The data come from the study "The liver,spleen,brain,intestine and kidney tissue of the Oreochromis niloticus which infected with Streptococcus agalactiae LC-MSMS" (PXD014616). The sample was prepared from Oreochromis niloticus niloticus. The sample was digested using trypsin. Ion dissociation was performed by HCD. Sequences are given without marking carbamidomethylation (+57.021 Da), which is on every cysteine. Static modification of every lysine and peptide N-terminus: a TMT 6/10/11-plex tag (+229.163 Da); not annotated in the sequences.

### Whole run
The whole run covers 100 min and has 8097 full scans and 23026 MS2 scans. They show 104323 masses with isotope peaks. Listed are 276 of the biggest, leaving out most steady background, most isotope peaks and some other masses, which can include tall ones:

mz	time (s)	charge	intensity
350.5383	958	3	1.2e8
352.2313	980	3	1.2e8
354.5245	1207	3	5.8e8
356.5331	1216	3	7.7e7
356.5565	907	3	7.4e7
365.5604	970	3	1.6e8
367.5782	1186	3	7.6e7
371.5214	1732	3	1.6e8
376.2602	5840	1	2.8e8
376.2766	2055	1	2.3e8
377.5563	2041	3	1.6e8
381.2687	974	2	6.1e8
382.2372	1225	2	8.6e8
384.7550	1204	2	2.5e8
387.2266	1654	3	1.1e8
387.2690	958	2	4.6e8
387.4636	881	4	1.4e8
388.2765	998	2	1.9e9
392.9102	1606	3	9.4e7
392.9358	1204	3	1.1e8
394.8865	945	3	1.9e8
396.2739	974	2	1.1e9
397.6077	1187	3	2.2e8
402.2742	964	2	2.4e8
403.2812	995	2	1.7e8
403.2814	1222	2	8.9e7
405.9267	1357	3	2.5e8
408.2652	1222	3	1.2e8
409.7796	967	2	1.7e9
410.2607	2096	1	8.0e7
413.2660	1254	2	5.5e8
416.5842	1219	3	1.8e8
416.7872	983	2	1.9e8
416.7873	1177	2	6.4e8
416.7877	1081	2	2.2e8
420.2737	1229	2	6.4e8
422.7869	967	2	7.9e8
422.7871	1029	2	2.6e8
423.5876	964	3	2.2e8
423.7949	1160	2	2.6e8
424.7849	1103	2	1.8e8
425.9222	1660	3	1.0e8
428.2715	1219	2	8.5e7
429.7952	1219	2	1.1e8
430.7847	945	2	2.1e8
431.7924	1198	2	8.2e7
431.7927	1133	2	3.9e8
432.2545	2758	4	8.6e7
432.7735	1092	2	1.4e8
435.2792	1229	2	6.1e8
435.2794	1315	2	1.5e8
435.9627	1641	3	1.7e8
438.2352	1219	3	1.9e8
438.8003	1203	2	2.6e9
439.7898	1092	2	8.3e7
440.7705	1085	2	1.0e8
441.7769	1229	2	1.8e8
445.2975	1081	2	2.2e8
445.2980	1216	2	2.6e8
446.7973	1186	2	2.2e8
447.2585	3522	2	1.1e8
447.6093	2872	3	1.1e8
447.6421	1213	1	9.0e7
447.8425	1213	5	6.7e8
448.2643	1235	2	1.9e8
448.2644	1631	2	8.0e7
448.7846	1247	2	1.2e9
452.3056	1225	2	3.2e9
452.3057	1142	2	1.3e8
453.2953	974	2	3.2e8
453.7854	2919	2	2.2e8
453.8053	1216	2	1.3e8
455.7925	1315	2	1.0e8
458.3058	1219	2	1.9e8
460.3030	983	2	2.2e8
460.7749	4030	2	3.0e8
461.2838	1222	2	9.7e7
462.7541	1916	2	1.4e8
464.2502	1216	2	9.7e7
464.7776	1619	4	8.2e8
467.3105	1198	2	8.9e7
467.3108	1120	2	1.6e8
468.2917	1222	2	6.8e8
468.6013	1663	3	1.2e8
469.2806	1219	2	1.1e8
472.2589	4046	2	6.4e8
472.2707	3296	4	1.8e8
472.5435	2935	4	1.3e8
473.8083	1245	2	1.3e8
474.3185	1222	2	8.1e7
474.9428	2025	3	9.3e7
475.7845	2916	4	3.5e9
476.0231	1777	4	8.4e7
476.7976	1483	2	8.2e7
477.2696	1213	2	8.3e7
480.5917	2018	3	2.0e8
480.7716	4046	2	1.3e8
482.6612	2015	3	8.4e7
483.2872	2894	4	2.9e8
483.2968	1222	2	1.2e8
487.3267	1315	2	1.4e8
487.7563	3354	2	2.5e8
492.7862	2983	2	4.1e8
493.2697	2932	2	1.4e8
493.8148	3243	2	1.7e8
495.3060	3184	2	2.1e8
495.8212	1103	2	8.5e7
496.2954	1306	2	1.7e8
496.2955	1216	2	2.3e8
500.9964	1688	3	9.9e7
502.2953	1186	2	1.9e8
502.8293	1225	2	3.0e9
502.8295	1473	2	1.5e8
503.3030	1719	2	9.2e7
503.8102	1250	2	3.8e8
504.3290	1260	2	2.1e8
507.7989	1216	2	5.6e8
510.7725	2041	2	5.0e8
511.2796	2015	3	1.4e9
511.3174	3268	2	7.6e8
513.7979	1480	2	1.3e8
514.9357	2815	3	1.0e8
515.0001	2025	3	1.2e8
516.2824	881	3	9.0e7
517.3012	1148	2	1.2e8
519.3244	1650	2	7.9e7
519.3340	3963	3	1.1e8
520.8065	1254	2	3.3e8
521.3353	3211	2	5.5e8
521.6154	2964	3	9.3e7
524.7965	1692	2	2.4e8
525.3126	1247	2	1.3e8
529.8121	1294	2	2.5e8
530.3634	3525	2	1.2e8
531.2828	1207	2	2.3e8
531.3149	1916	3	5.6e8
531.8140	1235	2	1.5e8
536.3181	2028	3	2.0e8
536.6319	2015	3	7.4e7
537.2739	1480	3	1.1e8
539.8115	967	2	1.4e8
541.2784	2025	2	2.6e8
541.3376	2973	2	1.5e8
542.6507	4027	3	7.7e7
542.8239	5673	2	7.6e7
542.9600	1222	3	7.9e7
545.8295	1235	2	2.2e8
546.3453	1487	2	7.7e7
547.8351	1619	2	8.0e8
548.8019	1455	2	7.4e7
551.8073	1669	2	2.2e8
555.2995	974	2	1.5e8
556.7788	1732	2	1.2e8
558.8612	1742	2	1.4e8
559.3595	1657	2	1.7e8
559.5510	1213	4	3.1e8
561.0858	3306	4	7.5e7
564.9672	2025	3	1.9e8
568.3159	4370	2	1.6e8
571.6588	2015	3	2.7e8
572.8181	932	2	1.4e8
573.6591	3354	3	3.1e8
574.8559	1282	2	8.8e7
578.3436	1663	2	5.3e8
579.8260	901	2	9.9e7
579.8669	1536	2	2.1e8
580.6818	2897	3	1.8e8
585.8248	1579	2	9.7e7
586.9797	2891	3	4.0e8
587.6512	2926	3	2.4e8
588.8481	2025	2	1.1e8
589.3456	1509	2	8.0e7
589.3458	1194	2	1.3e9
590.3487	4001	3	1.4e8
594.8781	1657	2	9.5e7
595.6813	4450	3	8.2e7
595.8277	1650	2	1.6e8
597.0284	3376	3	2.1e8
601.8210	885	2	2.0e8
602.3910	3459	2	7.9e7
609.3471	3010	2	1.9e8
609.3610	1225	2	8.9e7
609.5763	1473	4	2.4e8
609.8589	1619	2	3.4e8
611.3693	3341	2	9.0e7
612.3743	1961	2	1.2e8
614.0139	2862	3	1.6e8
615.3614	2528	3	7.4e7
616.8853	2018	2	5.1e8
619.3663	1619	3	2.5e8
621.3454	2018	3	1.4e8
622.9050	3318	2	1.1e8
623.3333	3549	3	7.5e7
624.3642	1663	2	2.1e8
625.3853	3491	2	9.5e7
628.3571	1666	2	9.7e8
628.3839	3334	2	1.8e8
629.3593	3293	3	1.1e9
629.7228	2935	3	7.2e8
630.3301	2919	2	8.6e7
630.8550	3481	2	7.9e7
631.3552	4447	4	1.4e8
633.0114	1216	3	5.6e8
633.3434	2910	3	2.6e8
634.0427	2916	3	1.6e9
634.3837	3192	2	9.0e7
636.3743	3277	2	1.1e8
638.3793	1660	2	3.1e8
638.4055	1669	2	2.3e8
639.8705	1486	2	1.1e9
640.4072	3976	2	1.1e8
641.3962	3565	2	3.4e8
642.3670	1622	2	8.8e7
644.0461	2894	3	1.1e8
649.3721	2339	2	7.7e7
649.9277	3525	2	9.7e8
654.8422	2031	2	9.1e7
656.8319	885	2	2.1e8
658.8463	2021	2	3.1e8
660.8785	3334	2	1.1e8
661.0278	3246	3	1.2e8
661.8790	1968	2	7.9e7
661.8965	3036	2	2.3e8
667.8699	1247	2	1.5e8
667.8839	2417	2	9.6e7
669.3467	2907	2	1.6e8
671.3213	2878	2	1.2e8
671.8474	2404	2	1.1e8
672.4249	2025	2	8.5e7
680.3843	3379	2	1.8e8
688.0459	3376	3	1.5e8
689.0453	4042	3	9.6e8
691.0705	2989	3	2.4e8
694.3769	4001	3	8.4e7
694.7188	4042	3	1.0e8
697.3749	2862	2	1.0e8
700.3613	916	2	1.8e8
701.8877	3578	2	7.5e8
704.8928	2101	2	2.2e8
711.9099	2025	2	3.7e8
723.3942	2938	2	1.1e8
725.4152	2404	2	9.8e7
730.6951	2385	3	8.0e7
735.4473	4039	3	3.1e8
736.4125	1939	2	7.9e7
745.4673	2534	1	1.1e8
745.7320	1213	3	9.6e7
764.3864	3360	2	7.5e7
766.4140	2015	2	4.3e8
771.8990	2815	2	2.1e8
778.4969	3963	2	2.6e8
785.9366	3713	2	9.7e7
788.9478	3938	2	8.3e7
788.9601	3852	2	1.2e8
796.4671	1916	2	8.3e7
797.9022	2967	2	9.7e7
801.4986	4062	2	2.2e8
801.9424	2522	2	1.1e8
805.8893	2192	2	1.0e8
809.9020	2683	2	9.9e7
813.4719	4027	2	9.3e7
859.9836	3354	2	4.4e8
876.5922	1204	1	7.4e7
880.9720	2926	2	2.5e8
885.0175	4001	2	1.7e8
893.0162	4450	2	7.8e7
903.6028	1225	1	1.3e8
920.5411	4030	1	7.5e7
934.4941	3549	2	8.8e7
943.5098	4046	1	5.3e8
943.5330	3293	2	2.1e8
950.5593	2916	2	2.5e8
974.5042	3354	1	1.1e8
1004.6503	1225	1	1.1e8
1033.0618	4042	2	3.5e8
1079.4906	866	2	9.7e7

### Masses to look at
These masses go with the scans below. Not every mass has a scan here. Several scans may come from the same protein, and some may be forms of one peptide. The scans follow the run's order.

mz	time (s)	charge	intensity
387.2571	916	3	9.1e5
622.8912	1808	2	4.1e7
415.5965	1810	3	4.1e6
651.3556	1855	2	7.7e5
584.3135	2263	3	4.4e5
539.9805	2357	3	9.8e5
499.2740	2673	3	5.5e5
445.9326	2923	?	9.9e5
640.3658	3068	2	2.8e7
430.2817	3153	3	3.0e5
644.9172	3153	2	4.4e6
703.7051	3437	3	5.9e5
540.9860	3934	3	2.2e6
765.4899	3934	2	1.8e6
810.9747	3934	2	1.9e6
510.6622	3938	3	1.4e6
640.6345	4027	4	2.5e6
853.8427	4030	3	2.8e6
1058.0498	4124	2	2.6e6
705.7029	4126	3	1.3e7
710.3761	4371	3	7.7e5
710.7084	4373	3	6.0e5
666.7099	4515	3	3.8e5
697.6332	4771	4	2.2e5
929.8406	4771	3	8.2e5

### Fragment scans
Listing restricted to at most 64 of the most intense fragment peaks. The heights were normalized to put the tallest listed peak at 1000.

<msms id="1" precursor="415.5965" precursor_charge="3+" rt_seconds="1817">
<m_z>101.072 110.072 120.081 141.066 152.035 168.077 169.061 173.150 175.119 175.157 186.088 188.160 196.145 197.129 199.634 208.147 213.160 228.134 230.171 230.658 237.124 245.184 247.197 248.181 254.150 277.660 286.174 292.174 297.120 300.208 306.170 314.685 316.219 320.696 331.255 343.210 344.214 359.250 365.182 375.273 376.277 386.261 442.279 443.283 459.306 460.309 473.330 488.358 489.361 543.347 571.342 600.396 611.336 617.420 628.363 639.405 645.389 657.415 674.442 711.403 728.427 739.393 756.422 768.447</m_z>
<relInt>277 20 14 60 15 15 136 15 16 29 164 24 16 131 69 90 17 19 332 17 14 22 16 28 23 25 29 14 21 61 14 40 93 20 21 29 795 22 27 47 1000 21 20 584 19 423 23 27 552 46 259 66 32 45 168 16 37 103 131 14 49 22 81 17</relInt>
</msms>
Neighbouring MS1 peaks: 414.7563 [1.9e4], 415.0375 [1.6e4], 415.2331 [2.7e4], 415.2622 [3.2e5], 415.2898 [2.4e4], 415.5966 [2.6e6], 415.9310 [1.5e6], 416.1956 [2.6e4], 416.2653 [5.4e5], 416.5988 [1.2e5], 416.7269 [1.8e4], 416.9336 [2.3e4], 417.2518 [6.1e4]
Annotation: {"y1 +K": 376.277, "y2 +L": 489.361, "y2²⁺": 245.184, "y3 +Q": 617.420, "y4 +G": 674.442, "b1 +N": 344.214, "b2 +V": 443.283, "b3 +Q": 571.342, "b4 +G": 628.363, "b5 +Q": 756.422, "y1-NH3": 359.250, "y3-NH3": 600.396, "y4-NH3": 657.415, "b4-NH3": 611.336, "b5-NH3": 739.393, "a1": 316.219, "a3": 543.347, "a5": 728.427, "QG internal": 186.088, "VQ internal": 228.134, "Q immonium": 101.072, "whole tag": 230.171}
Proposed sequence: NVQGQLK - very high

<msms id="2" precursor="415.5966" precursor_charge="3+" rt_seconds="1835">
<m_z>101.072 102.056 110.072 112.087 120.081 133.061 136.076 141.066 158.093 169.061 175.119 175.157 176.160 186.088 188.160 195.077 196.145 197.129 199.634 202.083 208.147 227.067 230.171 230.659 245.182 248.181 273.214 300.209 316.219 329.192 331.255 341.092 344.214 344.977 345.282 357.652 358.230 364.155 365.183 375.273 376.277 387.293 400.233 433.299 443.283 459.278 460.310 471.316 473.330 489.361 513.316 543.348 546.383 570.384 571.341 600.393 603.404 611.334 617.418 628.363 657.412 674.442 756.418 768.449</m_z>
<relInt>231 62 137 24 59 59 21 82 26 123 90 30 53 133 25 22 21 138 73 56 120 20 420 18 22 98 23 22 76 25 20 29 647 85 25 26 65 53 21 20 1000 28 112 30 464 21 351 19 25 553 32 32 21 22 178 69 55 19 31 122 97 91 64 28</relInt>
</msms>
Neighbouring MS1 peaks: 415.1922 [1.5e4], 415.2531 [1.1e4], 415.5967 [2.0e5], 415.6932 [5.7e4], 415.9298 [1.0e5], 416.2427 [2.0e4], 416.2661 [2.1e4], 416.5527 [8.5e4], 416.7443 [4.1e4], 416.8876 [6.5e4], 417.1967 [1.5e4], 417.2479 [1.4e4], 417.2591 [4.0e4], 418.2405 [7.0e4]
The same precursor as scan 1 and at about the same time. The peaks in common include scan 1's b3, b4, b5, y1, y2, y2²⁺, y3 and y4.
Annotation: {"y1 +K": 376.277, "y2 +L": 489.361, "y2²⁺": 245.182, "y3 +Q": 617.418, "y4 +G": 674.442, "b1 +N": 344.214, "b2 +V": 443.283, "b3 +Q": 571.341, "b4 +G": 628.363, "b5 +Q": 756.418, "y3-NH3": 600.393, "y4-NH3": 657.412, "b4-NH3": 611.334, "a1": 316.219, "a3": 543.348, "QG-CO internal": 158.093, "QG internal": 186.088, "Q immonium": 101.072, "whole tag": 230.171}
Proposed sequence: NVQGQLK - very high

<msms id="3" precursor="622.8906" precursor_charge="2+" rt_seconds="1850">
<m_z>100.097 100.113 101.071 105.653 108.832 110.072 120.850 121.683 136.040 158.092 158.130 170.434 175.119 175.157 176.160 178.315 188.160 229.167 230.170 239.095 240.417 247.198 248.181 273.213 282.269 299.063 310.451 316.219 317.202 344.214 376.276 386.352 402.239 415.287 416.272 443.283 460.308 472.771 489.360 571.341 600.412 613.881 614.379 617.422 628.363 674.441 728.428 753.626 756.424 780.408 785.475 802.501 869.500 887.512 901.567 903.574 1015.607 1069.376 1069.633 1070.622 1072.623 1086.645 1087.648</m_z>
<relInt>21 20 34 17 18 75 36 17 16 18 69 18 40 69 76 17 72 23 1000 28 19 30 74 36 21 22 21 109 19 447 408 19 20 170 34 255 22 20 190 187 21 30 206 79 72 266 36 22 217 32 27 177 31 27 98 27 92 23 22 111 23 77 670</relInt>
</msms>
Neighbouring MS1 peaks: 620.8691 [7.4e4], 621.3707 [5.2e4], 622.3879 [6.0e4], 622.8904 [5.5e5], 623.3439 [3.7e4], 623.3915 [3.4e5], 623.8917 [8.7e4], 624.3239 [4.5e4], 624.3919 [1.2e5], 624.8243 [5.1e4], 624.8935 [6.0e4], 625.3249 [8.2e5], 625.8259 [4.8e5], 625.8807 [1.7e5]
The same neutral mass as scan 1, at another charge. Shared peaks include scan 1's b2, b3, b4, b5, y1, y2, y3 and y4.
Annotation: {"y1 +K": 376.276, "y2 +L": 489.360, "y3 +Q": 617.422, "y4 +G": 674.441, "y5 +Q": 802.501, "y6 +V": 901.567, "b1 +N": 344.214, "b2 +V": 443.283, "b3 +Q": 571.341, "b4 +G": 628.363, "b5 +Q": 756.424, "b6 +L": 869.500, "y5-NH3": 785.475, "a1": 316.219, "a2": 415.287, "a5": 728.428, "prec-H2O²⁺": 613.881, "prec-NH3²⁺": 614.379, "Q immonium": 101.071, "whole tag": 230.170}
Proposed sequence: NVQGQLK - very high

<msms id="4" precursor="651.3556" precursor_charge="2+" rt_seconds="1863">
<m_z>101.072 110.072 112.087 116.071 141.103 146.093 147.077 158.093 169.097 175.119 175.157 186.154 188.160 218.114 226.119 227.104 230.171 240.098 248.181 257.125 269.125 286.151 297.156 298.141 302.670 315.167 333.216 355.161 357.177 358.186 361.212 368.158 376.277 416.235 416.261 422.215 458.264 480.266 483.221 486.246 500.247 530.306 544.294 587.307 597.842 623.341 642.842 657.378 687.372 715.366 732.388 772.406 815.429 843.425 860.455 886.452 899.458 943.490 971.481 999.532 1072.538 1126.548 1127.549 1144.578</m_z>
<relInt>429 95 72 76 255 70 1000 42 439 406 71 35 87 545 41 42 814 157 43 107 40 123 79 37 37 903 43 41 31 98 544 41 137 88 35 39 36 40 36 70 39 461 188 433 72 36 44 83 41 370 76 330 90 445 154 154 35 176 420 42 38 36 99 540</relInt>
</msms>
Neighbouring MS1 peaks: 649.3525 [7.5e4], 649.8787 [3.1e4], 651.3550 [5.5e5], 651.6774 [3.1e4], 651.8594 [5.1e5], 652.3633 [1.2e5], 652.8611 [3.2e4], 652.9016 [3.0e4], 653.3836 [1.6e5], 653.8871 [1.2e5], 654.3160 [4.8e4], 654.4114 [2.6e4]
Annotation: {"y1 +R": 175.119, "y3 +LQ": 416.261, "y4 +N": 530.306, "b2 +GE": 416.235, "b3 +Q": 544.294, "b4 +I": 657.378, "b5 +D": 772.406, "b6 +N": 886.452, "b7 +L": 999.532, "y1-NH3": 158.093, "y2-NH3": 286.151, "prec-NH3²⁺": 642.842, "Q immonium": 101.072, "R-NH3 immonium": 112.087, "whole tag": 230.171}
Proposed sequence: GEQIDNLQR - very high

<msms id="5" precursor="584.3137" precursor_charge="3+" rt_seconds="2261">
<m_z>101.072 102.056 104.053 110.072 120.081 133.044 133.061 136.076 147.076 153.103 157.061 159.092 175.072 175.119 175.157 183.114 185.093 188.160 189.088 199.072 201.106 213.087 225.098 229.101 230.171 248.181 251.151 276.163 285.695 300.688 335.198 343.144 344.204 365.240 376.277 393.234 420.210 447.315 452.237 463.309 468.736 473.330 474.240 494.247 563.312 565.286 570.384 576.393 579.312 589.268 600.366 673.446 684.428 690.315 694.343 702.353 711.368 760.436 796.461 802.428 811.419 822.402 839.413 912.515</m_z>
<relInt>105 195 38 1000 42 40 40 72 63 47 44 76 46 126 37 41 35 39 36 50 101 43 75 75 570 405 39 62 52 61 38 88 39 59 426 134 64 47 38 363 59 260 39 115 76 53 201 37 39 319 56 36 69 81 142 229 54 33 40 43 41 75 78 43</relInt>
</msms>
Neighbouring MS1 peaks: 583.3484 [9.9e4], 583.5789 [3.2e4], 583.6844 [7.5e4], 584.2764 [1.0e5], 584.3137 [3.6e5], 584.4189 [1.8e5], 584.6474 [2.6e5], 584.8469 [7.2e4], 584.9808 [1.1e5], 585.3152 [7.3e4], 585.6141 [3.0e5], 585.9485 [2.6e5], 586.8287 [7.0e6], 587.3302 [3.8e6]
Annotation: {"y1 +K": 376.277, "y2 +P": 473.330, "y3 +P": 570.384, "y3²⁺": 285.695, "y4 +N": 684.428, "y6 +PM": 912.515, "b2 +ED": 474.240, "b3 +D": 589.268, "b4 +I": 702.353, "b5 +H": 839.413, "b5²⁺": 420.210, "b6²⁺ +P": 468.736, "a5": 811.419, "PM-CO internal": 201.106, "PM internal": 229.101, "IH internal": 251.151, "PMN internal": 343.144, "E immonium": 102.056, "M immonium": 104.053, "H immonium": 110.072, "whole tag": 230.171}
Proposed sequence: EDDIHPMNPPK - very high

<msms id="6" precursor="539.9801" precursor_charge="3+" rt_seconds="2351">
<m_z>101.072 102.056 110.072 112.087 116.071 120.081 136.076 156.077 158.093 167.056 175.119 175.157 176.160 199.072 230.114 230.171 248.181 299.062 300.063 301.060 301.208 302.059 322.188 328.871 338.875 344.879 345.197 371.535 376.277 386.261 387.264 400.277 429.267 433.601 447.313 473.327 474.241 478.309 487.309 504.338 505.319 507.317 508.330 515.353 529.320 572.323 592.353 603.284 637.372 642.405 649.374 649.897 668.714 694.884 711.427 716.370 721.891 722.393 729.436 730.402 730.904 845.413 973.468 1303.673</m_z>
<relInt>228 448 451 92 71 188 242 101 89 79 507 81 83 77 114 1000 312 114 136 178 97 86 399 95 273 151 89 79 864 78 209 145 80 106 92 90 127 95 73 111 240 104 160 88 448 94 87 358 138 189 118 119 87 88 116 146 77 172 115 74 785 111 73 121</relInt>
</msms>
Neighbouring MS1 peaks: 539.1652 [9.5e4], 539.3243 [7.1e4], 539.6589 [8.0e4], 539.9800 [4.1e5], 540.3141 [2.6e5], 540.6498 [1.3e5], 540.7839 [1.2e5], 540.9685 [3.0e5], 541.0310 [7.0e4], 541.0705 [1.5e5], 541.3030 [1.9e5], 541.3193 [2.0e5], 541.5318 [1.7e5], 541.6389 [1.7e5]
Annotation: {"y1 +R": 175.119, "y4²⁺ +QIK": 387.264, "y6²⁺ +IE": 508.330, "y8²⁺ +EE": 637.372, "b1 +D": 345.197, "b2 +E": 474.241, "b3 +E": 603.284, "b4 +I": 716.370, "b5 +E": 845.413, "b6 +Q": 973.468, "y1-NH3": 158.093, "y2-NH3": 515.353, "Q immonium": 101.072, "E immonium": 102.056, "R-NH3 immonium": 112.087, "whole tag": 230.171}
Proposed sequence: DEEIEQIKR - very high

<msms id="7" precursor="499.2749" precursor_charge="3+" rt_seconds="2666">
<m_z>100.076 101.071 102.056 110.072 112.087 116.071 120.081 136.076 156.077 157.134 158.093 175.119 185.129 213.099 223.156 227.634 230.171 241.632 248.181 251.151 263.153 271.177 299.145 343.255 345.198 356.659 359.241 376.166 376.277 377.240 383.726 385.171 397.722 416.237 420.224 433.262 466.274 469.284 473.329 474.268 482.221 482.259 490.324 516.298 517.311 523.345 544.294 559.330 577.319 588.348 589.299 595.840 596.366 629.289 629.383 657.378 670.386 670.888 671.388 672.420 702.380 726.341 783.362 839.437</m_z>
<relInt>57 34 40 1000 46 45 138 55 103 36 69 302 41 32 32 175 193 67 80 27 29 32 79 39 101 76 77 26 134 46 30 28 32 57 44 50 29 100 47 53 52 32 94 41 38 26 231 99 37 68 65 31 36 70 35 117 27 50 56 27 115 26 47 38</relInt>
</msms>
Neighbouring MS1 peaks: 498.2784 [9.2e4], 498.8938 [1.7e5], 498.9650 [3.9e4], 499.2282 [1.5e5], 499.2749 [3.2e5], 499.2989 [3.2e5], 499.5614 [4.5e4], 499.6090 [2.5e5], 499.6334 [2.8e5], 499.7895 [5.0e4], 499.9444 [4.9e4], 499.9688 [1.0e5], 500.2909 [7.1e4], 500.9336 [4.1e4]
Annotation: {"y1 +R": 175.119, "y3 +AI": 359.241, "y4 +D": 474.268, "y5 +D": 589.299, "y6 +L": 702.380, "y7 +H": 839.437, "y7²⁺": 420.224, "b1 +D": 345.198, "b2 +A": 416.237, "b3 +Q": 544.294, "b4 +L": 657.378, "b5²⁺ +H": 397.722, "y1-NH3": 158.093, "y2-NH3": 271.177, "a3": 516.298, "a4": 629.383, "AI-CO internal": 157.134, "AI internal": 185.129, "LH-CO internal": 223.156, "LH internal": 251.151, "Q immonium": 101.071, "H immonium": 110.072, "R-NH3 immonium": 112.087, "whole tag": 230.171}
Proposed sequence: DAQLHLDDAIR - low; else DAQLHLDDALR - low
Leucine and isoleucine cannot be told apart here.

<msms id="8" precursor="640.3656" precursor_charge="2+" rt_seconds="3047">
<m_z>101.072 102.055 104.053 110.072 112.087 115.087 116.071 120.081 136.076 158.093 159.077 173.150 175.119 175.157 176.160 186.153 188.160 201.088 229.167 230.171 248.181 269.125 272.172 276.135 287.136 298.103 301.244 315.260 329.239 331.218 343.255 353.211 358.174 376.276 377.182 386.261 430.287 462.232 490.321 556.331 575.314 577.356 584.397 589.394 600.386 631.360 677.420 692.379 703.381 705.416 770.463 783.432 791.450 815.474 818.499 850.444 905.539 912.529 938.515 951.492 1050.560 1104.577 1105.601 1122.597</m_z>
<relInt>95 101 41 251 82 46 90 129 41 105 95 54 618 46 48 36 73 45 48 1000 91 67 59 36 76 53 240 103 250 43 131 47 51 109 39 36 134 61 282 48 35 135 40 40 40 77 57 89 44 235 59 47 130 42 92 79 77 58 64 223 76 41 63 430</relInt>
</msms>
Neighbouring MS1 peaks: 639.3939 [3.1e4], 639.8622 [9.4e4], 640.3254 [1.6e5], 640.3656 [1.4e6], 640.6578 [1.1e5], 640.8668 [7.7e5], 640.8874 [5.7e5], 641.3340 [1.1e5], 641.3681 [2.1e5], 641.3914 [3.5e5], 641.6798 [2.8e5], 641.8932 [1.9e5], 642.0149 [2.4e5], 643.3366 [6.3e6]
Annotation: {"y1 +R": 175.119, "y4 +SAE": 462.232, "y5 +L": 575.314, "y6 +Q": 703.381, "y7 +F": 850.444, "y8 +T": 951.492, "b1 +V": 329.239, "b2 +T": 430.287, "b3 +F": 577.356, "b4 +Q": 705.416, "b5 +L": 818.499, "b6 +S": 905.539, "y1-NH3": 158.093, "y2-NH3": 287.136, "y3-NH3": 358.174, "a1": 301.244, "a4": 677.420, "prec-H2O²⁺": 631.360, "TFQ internal": 377.182, "Q immonium": 101.072, "E immonium": 102.055, "R-NH3 immonium": 112.087, "F immonium": 120.081, "whole tag": 230.171}
Proposed sequence: VTFQLSAER - very high
Likely co-fragmented peptide: LFVSDNK (2+), giving y1 376.276, b2 490.321, b3 589.394, y4 692.379, b5 791.450, y6 938.515

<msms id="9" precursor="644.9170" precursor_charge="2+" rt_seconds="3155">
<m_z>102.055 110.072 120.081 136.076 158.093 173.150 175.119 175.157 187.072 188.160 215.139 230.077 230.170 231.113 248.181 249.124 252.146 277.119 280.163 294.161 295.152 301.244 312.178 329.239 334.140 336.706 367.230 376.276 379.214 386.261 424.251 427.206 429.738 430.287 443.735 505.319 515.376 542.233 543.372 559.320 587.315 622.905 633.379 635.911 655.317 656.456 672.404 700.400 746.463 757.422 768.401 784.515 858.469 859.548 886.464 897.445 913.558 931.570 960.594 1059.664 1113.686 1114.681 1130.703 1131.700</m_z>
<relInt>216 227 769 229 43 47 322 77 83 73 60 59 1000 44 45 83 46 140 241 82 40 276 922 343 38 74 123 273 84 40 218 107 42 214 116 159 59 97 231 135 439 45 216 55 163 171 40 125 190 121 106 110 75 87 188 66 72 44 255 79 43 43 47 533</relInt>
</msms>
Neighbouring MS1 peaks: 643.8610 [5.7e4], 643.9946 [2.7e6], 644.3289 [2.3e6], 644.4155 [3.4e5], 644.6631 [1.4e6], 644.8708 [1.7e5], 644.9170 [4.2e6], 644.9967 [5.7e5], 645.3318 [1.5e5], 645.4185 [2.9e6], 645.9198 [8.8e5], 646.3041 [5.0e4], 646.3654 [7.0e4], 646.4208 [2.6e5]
Annotation: {"y1 +K": 376.276, "y2 +E": 505.319, "y3 +Q": 633.379, "y4 +L": 746.463, "y5 +L": 859.548, "y6 +T": 960.594, "b1 +V": 329.239, "b2 +T": 430.287, "b3 +L": 543.372, "b4 +L": 656.456, "b5 +Q": 784.515, "b6 +E": 913.558, "a1": 301.244, "a3": 515.376, "prec-H2O²⁺": 635.911, "E immonium": 102.055, "whole tag": 230.170}
Proposed sequence: VTLLQEK - very high

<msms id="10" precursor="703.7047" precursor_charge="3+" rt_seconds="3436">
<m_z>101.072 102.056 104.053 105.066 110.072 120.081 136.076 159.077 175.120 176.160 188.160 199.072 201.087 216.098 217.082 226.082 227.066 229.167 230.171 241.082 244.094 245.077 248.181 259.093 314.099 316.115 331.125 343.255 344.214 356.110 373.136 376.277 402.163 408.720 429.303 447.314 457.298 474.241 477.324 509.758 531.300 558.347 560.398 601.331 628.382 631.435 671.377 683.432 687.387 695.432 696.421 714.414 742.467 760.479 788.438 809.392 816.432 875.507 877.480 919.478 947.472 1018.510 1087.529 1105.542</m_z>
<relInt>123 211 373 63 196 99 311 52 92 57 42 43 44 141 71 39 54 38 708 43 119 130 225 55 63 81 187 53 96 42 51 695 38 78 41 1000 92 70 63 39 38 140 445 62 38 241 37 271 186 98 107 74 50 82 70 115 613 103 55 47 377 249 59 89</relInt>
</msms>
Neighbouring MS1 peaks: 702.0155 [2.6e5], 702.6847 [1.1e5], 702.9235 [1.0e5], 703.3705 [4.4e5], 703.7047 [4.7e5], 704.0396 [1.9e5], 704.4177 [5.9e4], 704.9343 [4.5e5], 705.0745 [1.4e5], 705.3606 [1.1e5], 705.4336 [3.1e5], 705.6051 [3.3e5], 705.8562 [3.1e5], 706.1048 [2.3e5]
Annotation: {"y1 +K": 376.277, "y2 +A": 447.314, "y3 +I": 560.398, "y4 +A": 631.435, "y5 +E": 760.479, "y6 +D": 875.507, "b1 +N": 344.214, "b2 +L": 457.298, "b3 +T": 558.347, "b4 +E": 687.387, "b5 +E": 816.432, "b6 +M": 947.472, "b7 +A": 1018.510, "b8 +S": 1105.542, "y5-H2O": 742.467, "b8-H2O": 1087.529, "a2": 429.303, "a5": 788.438, "a6": 919.478, "AS internal": 159.077, "EA internal": 201.087, "SQ internal": 216.098, "DE-CO internal": 217.082, "DE-H2O internal": 227.066, "EE-H2O internal": 241.082, "QD internal": 244.094, "DE internal": 245.077, "EE internal": 259.093, "DEA internal": 316.115, "SQD internal": 331.125, "QDE internal": 373.136, "ASQD internal": 402.163, "Q immonium": 101.072, "E immonium": 102.056, "M immonium": 104.053, "whole tag": 230.171}
Proposed sequence: NLTEEMASQDEAIAK with an M+1 precursor - very high

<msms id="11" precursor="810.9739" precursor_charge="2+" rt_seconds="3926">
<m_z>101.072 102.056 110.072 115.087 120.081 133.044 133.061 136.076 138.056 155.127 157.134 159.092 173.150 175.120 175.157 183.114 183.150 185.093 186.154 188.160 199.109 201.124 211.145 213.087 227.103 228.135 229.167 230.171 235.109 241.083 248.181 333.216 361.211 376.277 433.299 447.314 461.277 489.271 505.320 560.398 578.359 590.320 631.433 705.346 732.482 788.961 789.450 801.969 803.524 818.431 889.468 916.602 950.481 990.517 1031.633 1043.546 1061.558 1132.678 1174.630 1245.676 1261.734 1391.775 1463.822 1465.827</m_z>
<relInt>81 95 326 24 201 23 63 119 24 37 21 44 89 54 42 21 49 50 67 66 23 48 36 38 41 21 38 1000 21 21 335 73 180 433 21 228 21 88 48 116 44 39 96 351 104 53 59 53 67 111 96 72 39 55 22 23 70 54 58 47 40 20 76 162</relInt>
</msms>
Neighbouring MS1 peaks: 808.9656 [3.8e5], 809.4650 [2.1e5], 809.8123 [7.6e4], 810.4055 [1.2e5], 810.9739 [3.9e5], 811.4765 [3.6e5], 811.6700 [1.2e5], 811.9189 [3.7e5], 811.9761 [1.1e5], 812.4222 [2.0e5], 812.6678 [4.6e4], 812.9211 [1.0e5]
Annotation: {"y1 +K": 376.277, "y2 +A": 447.314, "y3 +L": 560.398, "y4 +A": 631.433, "y5 +T": 732.482, "y6 +A": 803.524, "y7 +L": 916.602, "y8 +D": 1031.633, "y9 +T": 1132.678, "b1 +M": 361.211, "b2 +Q": 489.271, "b3 +T": 590.320, "b4 +D": 705.346, "b5 +L": 818.431, "b6 +A": 889.468, "b7 +T": 990.517, "b8 +A": 1061.558, "b9 +L": 1174.630, "b10 +A": 1245.676, "b8-H2O": 1043.546, "a1": 333.216, "a2": 461.277, "prec-H2O²⁺": 801.969, "Q immonium": 101.072, "whole tag": 230.171}
Proposed sequence: MQTDLATALAK - very high

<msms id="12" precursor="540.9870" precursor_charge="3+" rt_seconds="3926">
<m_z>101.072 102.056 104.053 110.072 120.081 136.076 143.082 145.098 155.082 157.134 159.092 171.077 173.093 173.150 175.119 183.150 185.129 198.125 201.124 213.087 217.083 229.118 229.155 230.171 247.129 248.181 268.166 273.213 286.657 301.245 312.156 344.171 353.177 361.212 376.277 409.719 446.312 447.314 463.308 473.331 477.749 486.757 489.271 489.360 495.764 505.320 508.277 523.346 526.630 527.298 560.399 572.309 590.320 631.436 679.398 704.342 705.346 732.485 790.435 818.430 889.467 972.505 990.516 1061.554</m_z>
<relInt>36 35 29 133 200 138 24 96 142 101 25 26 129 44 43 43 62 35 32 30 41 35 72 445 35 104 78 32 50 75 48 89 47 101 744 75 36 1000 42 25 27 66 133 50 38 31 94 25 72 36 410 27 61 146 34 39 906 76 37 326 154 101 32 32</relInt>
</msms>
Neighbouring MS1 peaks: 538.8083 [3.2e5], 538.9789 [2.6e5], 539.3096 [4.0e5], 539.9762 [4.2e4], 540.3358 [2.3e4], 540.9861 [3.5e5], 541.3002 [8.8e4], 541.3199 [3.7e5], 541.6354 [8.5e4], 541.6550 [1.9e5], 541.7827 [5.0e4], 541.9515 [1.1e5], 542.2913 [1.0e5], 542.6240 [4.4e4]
The same neutral mass as scan 11, in a different charge state and at about the same time. The peaks in common include scan 11's b6, b7, b8, y1, y2, y3, y4 and y5.
Annotation: {"y1 +K": 376.277, "y2 +A": 447.314, "y3 +L": 560.399, "y4 +A": 631.436, "y5 +T": 732.485, "b1 +M": 361.212, "b2 +Q": 489.271, "b3 +T": 590.320, "b4 +D": 705.346, "b5 +L": 818.430, "b6 +A": 889.467, "b7 +T": 990.516, "b8 +A": 1061.554, "b3-H2O": 572.309, "b7-H2O": 972.505, "a5": 790.435, "AT-CO internal": 145.098, "AT-H2O internal": 155.082, "LA-CO internal": 157.134, "AT internal": 173.093, "LA internal": 185.129, "DL-CO internal": 201.124, "TD internal": 217.083, "DL internal": 229.118, "Q immonium": 101.072, "M immonium": 104.053, "whole tag": 230.171}
Proposed sequence: MQTDLATALAK - very high

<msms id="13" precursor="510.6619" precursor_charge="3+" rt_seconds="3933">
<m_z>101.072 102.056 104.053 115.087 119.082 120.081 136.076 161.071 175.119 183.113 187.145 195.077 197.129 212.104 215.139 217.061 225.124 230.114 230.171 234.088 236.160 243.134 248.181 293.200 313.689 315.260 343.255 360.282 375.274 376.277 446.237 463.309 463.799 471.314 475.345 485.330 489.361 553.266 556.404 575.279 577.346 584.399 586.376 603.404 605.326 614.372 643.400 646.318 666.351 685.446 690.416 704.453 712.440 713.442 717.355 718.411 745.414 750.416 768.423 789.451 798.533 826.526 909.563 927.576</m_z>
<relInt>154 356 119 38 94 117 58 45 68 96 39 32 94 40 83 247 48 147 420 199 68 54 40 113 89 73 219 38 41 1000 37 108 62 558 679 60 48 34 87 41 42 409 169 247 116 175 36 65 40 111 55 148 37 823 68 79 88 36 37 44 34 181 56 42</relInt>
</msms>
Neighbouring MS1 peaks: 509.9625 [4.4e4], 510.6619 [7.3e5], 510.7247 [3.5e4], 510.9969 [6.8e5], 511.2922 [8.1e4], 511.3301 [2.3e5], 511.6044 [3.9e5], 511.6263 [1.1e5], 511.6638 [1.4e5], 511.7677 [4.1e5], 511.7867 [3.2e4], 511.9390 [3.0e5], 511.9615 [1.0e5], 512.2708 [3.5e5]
Annotation: {"y1 +K": 376.277, "y2 +V": 475.345, "y3 +Q": 603.404, "y4 +T": 704.453, "b1 +I": 343.255, "b2 +Q": 471.314, "b3 +L": 584.399, "b4 +E": 713.442, "b5 +L": 826.526, "b6 +T": 927.576, "y3-NH3": 586.376, "b6-H2O": 909.563, "a1": 315.260, "a3": 556.404, "a4": 685.446, "a5": 798.533, "LT-CO internal": 187.145, "LT-H2O internal": 197.129, "TQ-H2O internal": 212.104, "LT internal": 215.139, "LE-H2O internal": 225.124, "TQ internal": 230.114, "LE internal": 243.134, "Q immonium": 101.072, "E immonium": 102.056, "whole tag": 230.171}
Proposed sequence: IQLELTQVK - very high
Likely co-fragmented peptide: LAAEMAAAEEAAR (3+), giving y1 175.119, y4 446.237, b3 485.330, y5 575.279, b4 614.372, y6 646.318, y7 717.355, b5 745.414

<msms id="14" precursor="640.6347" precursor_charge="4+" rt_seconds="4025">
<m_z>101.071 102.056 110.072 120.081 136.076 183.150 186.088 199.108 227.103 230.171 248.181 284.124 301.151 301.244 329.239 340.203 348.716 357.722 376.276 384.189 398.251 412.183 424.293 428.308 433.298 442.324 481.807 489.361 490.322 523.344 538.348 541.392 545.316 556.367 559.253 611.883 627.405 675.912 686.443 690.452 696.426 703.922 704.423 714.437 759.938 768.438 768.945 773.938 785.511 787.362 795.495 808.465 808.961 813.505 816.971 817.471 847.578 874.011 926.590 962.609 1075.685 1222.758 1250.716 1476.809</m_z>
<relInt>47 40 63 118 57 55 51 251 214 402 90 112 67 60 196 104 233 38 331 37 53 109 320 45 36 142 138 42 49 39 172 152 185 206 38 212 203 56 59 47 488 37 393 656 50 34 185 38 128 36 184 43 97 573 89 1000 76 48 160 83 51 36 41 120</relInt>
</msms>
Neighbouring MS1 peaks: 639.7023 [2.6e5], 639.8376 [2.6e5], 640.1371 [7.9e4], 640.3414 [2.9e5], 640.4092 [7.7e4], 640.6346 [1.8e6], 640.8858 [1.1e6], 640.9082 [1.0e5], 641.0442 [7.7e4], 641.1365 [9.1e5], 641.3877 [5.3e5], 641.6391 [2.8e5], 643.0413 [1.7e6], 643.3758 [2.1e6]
Annotation: {"y1 +K": 376.276, "y3 +NK": 847.578, "y3²⁺": 424.293, "y4 +D": 962.609, "y4²⁺": 481.807, "y5 +I": 1075.685, "y5²⁺": 538.348, "y6 +F": 1222.758, "y6²⁺": 611.883, "y7²⁺ +Q": 675.912, "y8²⁺ +G": 704.423, "y9²⁺ +E": 768.945, "y10²⁺ +P": 817.471, "y10³⁺": 545.316, "y11²⁺ +I": 874.011, "b1 +V": 329.239, "b2 +L": 442.324, "b3 +N": 556.367, "b4 +A": 627.405, "b5 +S": 714.437, "b6 +V": 813.505, "b7 +I": 926.590, "y9-H2O²⁺": 759.938, "y10-H2O²⁺": 808.465, "y10-NH3²⁺": 808.961, "b5-H2O": 696.426, "b6-H2O": 795.495, "a1": 301.244, "a5": 686.443, "a6": 785.511, "NA internal": 186.088, "PE-CO internal": 199.108, "PE internal": 227.103, "PEG internal": 284.124, "PEGQ internal": 412.183, "PEGQF internal": 559.253, "Q immonium": 101.071, "E immonium": 102.056, "F immonium": 120.081, "whole tag": 230.171}
Proposed sequence: VLNASVIPEGQFIDNKK - very high

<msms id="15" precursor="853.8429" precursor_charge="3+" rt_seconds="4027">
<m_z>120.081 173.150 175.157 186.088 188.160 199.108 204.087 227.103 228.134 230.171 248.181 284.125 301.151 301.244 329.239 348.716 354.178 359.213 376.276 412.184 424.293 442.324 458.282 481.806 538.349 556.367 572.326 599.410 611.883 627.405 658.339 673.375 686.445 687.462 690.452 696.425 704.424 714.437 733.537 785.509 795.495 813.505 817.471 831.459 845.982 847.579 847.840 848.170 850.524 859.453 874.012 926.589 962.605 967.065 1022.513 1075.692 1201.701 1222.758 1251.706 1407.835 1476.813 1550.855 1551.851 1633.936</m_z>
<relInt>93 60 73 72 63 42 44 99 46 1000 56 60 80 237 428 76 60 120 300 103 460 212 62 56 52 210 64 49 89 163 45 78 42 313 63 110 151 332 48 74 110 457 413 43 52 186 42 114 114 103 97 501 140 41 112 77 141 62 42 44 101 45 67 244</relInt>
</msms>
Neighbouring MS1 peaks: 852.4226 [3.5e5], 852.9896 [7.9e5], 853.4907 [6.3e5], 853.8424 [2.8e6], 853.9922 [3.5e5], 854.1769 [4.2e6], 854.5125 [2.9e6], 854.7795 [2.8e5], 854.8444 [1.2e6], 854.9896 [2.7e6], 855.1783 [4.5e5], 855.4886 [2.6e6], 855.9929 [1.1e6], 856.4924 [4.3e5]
The same neutral mass as scan 14, at another charge and at about the same time. The peaks in common include scan 14's y4²⁺, y5, y5²⁺, y6, y6²⁺, y8²⁺, y10²⁺ and y11²⁺.
Annotation: {"y1 +K": 376.276, "y2 +K": 733.537, "y3 +N": 847.579, "y3²⁺": 424.293, "y4 +D": 962.605, "y4²⁺": 481.806, "y5 +I": 1075.692, "y5²⁺": 538.349, "y6 +F": 1222.758, "y6²⁺": 611.883, "y8 +GQ": 1407.835, "y8²⁺": 704.424, "y10 +PE": 1633.936, "y10²⁺": 817.471, "y11²⁺ +I": 874.012, "y13²⁺ +SV": 967.065, "b1 +V": 329.239, "b2 +L": 442.324, "b3 +N": 556.367, "b4 +A": 627.405, "b5 +S": 714.437, "b6 +V": 813.505, "b7 +I": 926.589, "b5-H2O": 696.425, "b6-H2O": 795.495, "a1": 301.244, "a4": 599.410, "a5": 686.445, "a6": 785.509, "prec-H2O³⁺": 847.840, "prec-NH3³⁺": 848.170, "NA internal": 186.088, "PE-CO internal": 199.108, "PE internal": 227.103, "LN internal": 228.134, "PEG internal": 284.125, "PEGQ internal": 412.184, "F immonium": 120.081, "whole tag": 230.171}
Proposed sequence: VLNASVIPEGQFIDNKK - very high

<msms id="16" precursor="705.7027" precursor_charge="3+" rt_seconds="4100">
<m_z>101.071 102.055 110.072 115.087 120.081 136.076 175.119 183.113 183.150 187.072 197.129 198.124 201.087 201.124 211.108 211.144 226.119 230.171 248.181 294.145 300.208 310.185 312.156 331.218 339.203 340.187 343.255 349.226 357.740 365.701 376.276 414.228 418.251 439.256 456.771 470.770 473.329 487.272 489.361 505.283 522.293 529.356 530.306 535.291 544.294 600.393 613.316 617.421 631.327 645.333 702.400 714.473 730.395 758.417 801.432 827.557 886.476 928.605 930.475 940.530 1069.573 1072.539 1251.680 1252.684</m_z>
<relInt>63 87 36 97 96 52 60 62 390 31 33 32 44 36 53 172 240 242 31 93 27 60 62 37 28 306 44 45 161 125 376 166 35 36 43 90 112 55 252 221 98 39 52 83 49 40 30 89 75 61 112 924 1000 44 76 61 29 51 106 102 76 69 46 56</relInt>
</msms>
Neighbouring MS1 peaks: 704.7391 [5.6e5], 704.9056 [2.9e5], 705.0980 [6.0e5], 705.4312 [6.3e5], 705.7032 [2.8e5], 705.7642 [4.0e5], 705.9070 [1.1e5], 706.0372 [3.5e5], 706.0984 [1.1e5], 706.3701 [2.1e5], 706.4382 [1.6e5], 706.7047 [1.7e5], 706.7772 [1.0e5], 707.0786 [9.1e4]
Annotation: {"y1 +R": 175.119, "y4 +NLQ": 530.306, "y5 +D": 645.333, "y6 +I": 758.417, "y7 +Q": 886.476, "y9 +GE": 1072.539, "b3 +QAD": 544.294, "b4 +S": 631.327, "b5 +V": 730.395, "b6 +A": 801.432, "b7 +E": 930.475, "b4-H2O": 613.316, "a5": 702.400, "Q immonium": 101.071, "E immonium": 102.055, "whole tag": 230.171}
Proposed sequence: QADSVAELGEQIDNLQR - very high

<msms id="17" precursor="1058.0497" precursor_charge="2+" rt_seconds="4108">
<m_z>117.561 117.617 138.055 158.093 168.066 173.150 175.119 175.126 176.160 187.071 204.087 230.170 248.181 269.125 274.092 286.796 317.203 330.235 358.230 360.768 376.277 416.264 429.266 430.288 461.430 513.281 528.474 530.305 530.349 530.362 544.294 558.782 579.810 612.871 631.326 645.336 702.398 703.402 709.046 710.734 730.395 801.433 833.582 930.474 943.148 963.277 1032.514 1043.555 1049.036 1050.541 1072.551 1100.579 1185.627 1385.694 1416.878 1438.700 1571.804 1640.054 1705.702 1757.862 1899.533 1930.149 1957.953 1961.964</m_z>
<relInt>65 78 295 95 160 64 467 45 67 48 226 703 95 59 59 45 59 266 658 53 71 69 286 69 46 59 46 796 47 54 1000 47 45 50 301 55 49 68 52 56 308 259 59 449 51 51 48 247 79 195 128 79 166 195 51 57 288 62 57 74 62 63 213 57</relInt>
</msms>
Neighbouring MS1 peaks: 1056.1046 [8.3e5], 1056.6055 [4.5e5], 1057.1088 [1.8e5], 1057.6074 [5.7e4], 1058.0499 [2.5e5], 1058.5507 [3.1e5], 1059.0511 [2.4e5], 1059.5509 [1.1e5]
Same neutral mass as scan 16, at another charge and at about the same time. Shared peaks include scan 16's b4, b5, b6, b7, y1, y4, y5 and y9.
Annotation: {"y1 +R": 175.119, "y3 +LQ": 416.264, "y4 +N": 530.305, "y5 +D": 645.336, "y9": 1072.551, "y10 +L": 1185.627, "y12 +AE": 1385.694, "y14 +SV": 1571.804, "y16 +AD": 1757.862, "b1 +Q": 358.230, "b2 +A": 429.266, "b3 +D": 544.294, "b4 +S": 631.326, "b5 +V": 730.395, "b6 +A": 801.433, "b7 +E": 930.474, "b8 +L": 1043.555, "b9 +G": 1100.579, "y1-NH3": 158.093, "y4-NH3": 513.281, "a1": 330.235, "a5": 702.398, "prec-H2O²⁺": 1049.036, "AD internal": 187.071, "whole tag": 230.170}
Proposed sequence: QADSVAELGEQIDNLQR - very high

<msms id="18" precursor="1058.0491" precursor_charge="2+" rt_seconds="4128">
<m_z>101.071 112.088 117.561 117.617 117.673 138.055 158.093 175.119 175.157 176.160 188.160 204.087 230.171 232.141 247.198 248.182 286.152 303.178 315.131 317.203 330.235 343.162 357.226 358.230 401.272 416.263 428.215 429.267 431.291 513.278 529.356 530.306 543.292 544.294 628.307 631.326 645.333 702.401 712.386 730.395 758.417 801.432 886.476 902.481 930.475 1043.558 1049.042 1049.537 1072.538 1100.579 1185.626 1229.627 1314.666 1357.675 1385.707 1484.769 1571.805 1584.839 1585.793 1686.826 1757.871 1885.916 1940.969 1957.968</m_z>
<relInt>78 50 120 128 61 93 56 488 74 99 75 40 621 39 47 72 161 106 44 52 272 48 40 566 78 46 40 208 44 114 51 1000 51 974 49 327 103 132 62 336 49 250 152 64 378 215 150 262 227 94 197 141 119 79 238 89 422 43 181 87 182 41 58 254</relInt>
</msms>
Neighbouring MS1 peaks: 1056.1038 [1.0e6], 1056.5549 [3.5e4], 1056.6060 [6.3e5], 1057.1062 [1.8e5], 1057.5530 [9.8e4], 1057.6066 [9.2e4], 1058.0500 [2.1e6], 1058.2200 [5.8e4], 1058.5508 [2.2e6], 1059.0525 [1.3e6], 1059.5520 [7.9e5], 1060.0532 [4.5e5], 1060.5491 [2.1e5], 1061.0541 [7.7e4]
The same precursor as scan 17 and at about the same time. Recurring here: that scan's y3, y4, y5, y9, y10, y12, y14 and y16.
Annotation: {"y1 +R": 175.119, "y2 +Q": 303.178, "y3 +L": 416.263, "y4 +N": 530.306, "y5 +D": 645.333, "y6 +I": 758.417, "y7 +Q": 886.476, "y9 +GE": 1072.538, "y10 +L": 1185.626, "y11 +E": 1314.666, "y12 +A": 1385.707, "y13 +V": 1484.769, "y14 +S": 1571.805, "y15 +D": 1686.826, "y16 +A": 1757.871, "b1 +Q": 358.230, "b2 +A": 429.267, "b3 +D": 544.294, "b4 +S": 631.326, "b5 +V": 730.395, "b6 +A": 801.432, "b7 +E": 930.475, "b8 +L": 1043.558, "b9 +G": 1100.579, "b10 +E": 1229.627, "b11 +Q": 1357.675, "b13 +ID": 1585.793, "b16 +NLQ": 1940.969, "y1-NH3": 158.093, "y2-NH3": 286.152, "y4-NH3": 513.278, "y5-NH3": 628.307, "b5-H2O": 712.386, "a1": 330.235, "a2": 401.272, "a5": 702.401, "a7": 902.481, "prec-H2O²⁺": 1049.042, "prec-NH3²⁺": 1049.537, "GEQ internal": 315.131, "IDN internal": 343.162, "LGEQ internal": 428.215, "Q immonium": 101.071, "R-NH3 immonium": 112.088, "whole tag": 230.171}
Proposed sequence: QADSVAELGEQIDNLQR - very high

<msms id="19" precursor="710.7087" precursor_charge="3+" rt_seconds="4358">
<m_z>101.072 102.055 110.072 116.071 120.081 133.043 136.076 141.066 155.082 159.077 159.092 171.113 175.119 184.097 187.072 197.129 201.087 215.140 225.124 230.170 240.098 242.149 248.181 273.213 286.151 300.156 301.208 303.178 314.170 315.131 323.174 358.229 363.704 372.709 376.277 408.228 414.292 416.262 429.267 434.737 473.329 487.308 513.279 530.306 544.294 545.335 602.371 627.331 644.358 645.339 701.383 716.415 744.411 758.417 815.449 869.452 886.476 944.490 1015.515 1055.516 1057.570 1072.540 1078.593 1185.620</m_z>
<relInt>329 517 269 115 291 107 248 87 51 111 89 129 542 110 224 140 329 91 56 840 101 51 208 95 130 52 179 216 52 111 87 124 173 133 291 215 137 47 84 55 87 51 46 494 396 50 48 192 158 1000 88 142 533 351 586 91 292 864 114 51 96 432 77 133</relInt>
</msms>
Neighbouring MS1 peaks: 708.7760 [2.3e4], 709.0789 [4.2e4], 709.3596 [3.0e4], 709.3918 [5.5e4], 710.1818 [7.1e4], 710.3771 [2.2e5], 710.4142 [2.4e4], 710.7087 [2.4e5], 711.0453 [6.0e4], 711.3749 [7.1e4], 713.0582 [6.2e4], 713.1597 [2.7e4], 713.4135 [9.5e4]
Annotation: {"y1 +R": 175.119, "y2 +Q": 303.178, "y3 +L": 416.262, "y4 +N": 530.306, "y6 +ID": 758.417, "y7 +Q": 886.476, "y8 +E": 1015.515, "y9 +G": 1072.540, "y10 +L": 1185.620, "b1 +Q": 358.229, "b2 +A": 429.267, "b3 +D": 544.294, "b4 +T": 645.339, "b5 +V": 744.411, "b6 +A": 815.449, "b7 +E": 944.490, "b8 +L": 1057.570, "y2-NH3": 286.151, "y4-NH3": 513.279, "y7-NH3": 869.452, "y7-H2O²⁺": 434.737, "y9-NH3": 1055.516, "b4-H2O": 627.331, "a5": 716.415, "AD-CO internal": 159.077, "VA internal": 171.113, "AD internal": 187.072, "AE internal": 201.087, "QI internal": 242.149, "VAE internal": 300.156, "AEL internal": 314.170, "GEQ internal": 315.131, "Q immonium": 101.072, "E immonium": 102.055, "whole tag": 230.170}
Proposed sequence: QADTVAELGEQIDNLQR with an M+1 precursor - high

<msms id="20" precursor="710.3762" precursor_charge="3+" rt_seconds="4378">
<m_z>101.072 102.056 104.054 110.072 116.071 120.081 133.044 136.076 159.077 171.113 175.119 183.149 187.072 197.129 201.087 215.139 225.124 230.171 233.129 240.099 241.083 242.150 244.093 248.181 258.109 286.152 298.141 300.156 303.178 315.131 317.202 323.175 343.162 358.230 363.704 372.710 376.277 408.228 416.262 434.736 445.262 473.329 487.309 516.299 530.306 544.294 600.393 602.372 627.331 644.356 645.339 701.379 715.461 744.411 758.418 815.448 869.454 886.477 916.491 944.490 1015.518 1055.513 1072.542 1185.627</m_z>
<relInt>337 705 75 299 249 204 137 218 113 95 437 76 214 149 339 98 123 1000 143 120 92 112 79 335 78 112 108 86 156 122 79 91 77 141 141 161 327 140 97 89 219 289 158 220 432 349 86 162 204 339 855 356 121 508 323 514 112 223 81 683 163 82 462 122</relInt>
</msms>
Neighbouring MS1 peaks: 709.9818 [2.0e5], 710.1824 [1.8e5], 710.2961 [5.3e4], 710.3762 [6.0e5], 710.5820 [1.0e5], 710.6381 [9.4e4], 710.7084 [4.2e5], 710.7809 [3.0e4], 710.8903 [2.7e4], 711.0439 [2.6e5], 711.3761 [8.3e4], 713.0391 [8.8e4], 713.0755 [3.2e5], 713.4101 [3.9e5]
Against scan 4, the neutral mass is about 827.41 Da heavier. Recurring here: that scan's y1, y3 and y4.
Annotation: {"y1 +R": 175.119, "y2 +Q": 303.178, "y3 +L": 416.262, "y4 +N": 530.306, "y6 +ID": 758.418, "y7 +Q": 886.477, "y8 +E": 1015.518, "y9 +G": 1072.542, "y10 +L": 1185.627, "b1 +Q": 358.230, "b3 +AD": 544.294, "b4 +T": 645.339, "b5 +V": 744.411, "b6 +A": 815.448, "b7 +E": 944.490, "y2-NH3": 286.152, "y7-NH3": 869.454, "y7-H2O²⁺": 434.736, "y9-NH3": 1055.513, "b4-H2O": 627.331, "a3": 516.299, "a7": 916.491, "AD-CO internal": 159.077, "VA internal": 171.113, "AD internal": 187.072, "AE internal": 201.087, "EQ-H2O internal": 240.099, "QI internal": 242.150, "EQ internal": 258.109, "VAE internal": 300.156, "GEQ internal": 315.131, "IDN internal": 343.162, "Q immonium": 101.072, "E immonium": 102.056, "whole tag": 230.171}
Proposed sequence: QADTVAELGEQIDNLQR - high

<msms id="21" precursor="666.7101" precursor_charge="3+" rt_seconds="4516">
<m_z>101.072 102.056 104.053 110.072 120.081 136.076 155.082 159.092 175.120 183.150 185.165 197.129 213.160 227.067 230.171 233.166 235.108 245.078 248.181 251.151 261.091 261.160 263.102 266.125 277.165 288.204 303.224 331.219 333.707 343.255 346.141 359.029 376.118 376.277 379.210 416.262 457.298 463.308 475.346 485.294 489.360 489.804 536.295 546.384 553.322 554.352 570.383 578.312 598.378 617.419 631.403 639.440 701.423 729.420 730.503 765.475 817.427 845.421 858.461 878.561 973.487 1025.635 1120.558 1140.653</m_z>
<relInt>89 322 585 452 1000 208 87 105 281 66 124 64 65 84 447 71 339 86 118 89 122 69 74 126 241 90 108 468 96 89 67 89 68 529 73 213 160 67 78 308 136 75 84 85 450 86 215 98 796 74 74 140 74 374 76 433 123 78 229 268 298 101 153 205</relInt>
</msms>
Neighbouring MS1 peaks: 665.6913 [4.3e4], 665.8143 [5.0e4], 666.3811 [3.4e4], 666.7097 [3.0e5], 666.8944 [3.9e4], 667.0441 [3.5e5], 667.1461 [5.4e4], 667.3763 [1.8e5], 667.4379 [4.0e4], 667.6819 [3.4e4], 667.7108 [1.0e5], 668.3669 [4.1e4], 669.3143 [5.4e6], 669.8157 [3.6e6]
Annotation: {"y1 +R": 175.120, "y2 +L": 288.204, "y3 +Q": 416.262, "y4 +H": 553.322, "y4²⁺": 277.165, "y5²⁺ +I": 333.707, "y6 +V": 765.475, "y7 +L": 878.561, "y8 +F": 1025.635, "y9 +N[+0.9840]": 1140.653, "b1 +T": 331.219, "b3 +PG": 485.294, "b4 +L": 598.378, "b5 +M": 729.420, "b6 +E": 858.461, "b7 +N[+0.9840]": 973.487, "b8 +F": 1120.558, "y4-NH3": 536.295, "a1": 303.224, "a3": 457.298, "a4": 570.383, "a5": 701.423, "PG internal": 155.082, "LV-CO internal": 185.165, "LV internal": 213.160, "EN[+0.9840]-H2O internal": 227.067, "FL-CO internal": 233.166, "N[+0.9840]F-CO internal": 235.108, "EN[+0.9840] internal": 245.078, "IH internal": 251.151, "ME internal": 261.091, "FL internal": 261.160, "N[+0.9840]F internal": 263.102, "HQ internal": 266.125, "MEN[+0.9840] internal": 376.118, "IHQ internal": 379.210, "Q immonium": 101.072, "E immonium": 102.056, "M immonium": 104.053, "H immonium": 110.072, "F immonium": 120.081, "whole tag": 230.171}
Proposed sequence: TPGLMEN[+0.9840]FLVIHQLR - very high

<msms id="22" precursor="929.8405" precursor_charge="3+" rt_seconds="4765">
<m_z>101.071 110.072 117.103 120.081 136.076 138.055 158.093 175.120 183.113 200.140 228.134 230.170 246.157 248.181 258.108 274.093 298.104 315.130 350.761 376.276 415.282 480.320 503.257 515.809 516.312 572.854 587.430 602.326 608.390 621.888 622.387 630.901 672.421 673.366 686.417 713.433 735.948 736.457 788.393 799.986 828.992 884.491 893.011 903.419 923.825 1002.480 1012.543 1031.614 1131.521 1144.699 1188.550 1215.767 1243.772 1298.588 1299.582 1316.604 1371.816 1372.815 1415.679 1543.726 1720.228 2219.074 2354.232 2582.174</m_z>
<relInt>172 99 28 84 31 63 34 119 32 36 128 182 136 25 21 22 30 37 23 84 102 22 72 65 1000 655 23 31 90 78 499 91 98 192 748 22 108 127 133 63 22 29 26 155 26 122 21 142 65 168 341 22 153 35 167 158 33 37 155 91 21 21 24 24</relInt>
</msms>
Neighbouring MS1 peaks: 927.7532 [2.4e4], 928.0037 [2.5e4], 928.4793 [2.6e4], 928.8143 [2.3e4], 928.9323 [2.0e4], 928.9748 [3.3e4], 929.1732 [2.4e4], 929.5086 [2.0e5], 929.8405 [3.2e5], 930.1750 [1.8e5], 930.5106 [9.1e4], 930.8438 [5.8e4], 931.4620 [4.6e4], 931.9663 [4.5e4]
Annotation: {"y1 +R": 175.120, "y2 +A": 246.157, "y4 +QE": 503.257, "y5 +V": 602.326, "y6 +A": 673.366, "y7 +D": 788.393, "y8 +D": 903.419, "y9 +V": 1002.480, "y10 +E": 1131.521, "y11 +G": 1188.550, "y12 +Q": 1316.604, "y13 +V": 1415.679, "y14 +Q": 1543.726, "b1 +K": 587.430, "b2²⁺ +L": 350.761, "b3²⁺ +E": 415.282, "b5 +SD": 1031.614, "b5²⁺": 516.312, "b6 +L": 1144.699, "b6²⁺": 572.854, "b7 +V": 1243.772, "b7²⁺": 622.387, "b8 +Q": 1371.816, "b8²⁺": 686.417, "b9²⁺ +V": 735.948, "b10²⁺ +Q": 799.986, "b12²⁺ +GE": 893.011, "y1-NH3": 158.093, "y12-H2O": 1298.588, "y12-NH3": 1299.582, "b12-NH3²⁺": 884.491, "a7": 1215.767, "prec-NH3³⁺": 923.825, "VQ-CO internal": 200.140, "VQ internal": 228.134, "QE internal": 258.108, "QGE internal": 315.130, "Q immonium": 101.071, "whole tag": 230.170, "b9²⁺ iso1": 736.457, "b8 iso1": 1372.815}
Proposed sequence: KLESDLVQVQGEVDDAVQEAR with an M+1 precursor - very high

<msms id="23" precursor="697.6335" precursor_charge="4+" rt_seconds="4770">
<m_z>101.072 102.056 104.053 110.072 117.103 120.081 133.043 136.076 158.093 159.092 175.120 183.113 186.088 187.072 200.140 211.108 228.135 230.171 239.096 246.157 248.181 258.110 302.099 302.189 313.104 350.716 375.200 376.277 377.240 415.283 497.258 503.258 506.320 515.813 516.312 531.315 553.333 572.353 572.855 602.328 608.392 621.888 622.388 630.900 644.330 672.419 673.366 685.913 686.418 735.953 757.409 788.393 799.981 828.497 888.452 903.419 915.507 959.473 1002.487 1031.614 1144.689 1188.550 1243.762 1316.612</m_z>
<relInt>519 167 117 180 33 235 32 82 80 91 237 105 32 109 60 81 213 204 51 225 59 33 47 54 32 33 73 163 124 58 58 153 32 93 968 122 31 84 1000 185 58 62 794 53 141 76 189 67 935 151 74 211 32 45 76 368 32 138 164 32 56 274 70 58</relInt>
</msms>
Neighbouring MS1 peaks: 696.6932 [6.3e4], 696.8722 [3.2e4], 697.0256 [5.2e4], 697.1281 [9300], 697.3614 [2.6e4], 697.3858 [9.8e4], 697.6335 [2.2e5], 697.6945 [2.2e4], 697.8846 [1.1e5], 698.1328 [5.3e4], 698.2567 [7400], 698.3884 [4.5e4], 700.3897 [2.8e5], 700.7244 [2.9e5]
Annotation: {"y1 +R": 175.120, "y2 +A": 246.157, "y3 +E": 375.200, "y4 +Q": 503.258, "y5 +V": 602.328, "y6 +A": 673.366, "y7 +D": 788.393, "y8 +D": 903.419, "y9 +V": 1002.487, "y11 +GE": 1188.550, "y12 +Q": 1316.612, "b3²⁺ +KLE": 415.283, "b5 +SD": 1031.614, "b5²⁺": 516.312, "b6²⁺ +L": 572.855, "b7 +V": 1243.762, "b7²⁺": 622.388, "b8²⁺ +Q": 686.418, "b9²⁺ +V": 735.953, "b10²⁺ +Q": 799.981, "b11²⁺ +G": 828.497, "y1-NH3": 158.093, "QG internal": 186.088, "GE internal": 187.072, "VQ-CO internal": 200.140, "VQ internal": 228.135, "QE internal": 258.110, "DDA internal": 302.099, "Q immonium": 101.072, "E immonium": 102.056, "whole tag": 230.171}
Proposed sequence: KLESDLVQVQGEVDDAVQEAR with an M+1 precursor - very high

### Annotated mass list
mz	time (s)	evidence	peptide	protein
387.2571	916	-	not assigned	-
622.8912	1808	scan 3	NVQGQLK	Myosin, heavy chain b (A0A669BWI2)
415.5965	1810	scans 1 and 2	NVQGQLK	Myosin, heavy chain b (A0A669BWI2)
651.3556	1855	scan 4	GEQIDNLQR	Myosin, heavy chain b (A0A669BWI2)
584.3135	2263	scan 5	EDDIHPMNPPK	a variant or close relative of Myosin, heavy chain b (A0A669BWI2)
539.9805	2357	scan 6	DEEIEQIKR	Myosin, heavy chain b (A0A669BWI2)
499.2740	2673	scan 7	DAQLHLDDAIR (I or L uncertain)	a variant or close relative of Myosin, heavy chain b (A0A669BWI2)
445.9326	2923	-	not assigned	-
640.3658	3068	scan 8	VTFQLSAER	Myosin, heavy chain b (A0A669BWI2)
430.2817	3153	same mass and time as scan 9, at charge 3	VTLLQEK	Myosin, heavy chain b (A0A669BWI2)
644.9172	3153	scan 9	VTLLQEK	Myosin, heavy chain b (A0A669BWI2)
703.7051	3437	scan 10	NLTEEMASQDEAIAK with an M+1 precursor	a variant or close relative of Myosin, heavy chain b (A0A669BWI2)
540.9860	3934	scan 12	MQTDLATALAK	a variant or close relative of Myosin, heavy chain b (A0A669BWI2)
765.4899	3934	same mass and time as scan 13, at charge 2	IQLELTQVK	Myosin, heavy chain b (A0A669BWI2)
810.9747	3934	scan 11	MQTDLATALAK	a variant or close relative of Myosin, heavy chain b (A0A669BWI2)
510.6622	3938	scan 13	IQLELTQVK	Myosin, heavy chain b (A0A669BWI2)
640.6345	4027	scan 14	VLNASVIPEGQFIDNKK	Myosin, heavy chain b (A0A669BWI2)
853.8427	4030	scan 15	VLNASVIPEGQFIDNKK	Myosin, heavy chain b (A0A669BWI2)
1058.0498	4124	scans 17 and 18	QADSVAELGEQIDNLQR	Myosin, heavy chain b (A0A669BWI2)
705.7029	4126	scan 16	QADSVAELGEQIDNLQR	Myosin, heavy chain b (A0A669BWI2)
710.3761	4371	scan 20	QADTVAELGEQIDNLQR	a variant or close relative of Myosin, heavy chain b (A0A669BWI2)
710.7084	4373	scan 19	QADTVAELGEQIDNLQR with an M+1 precursor	a variant or close relative of Myosin, heavy chain b (A0A669BWI2)
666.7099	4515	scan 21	TPGLMEN[+0.9840]FLVIHQLR	Myosin, heavy chain b (A0A669BWI2)
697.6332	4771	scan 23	KLESDLVQVQGEVDDAVQEAR with an M+1 precursor	a variant or close relative of Myosin, heavy chain b (A0A669BWI2)
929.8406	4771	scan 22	KLESDLVQVQGEVDDAVQEAR with an M+1 precursor	a variant or close relative of Myosin, heavy chain b (A0A669BWI2)

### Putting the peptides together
- Scans 1, 2, 3, 4, 5, 6, 7, 8, 9, 10, 11, 12, 13, 14, 15, 16, 17, 18, 19, 20, 21, 22 and 23: 15 peptides of Myosin, heavy chain b (LOC100701798, A0A669BWI2) or of its close relatives.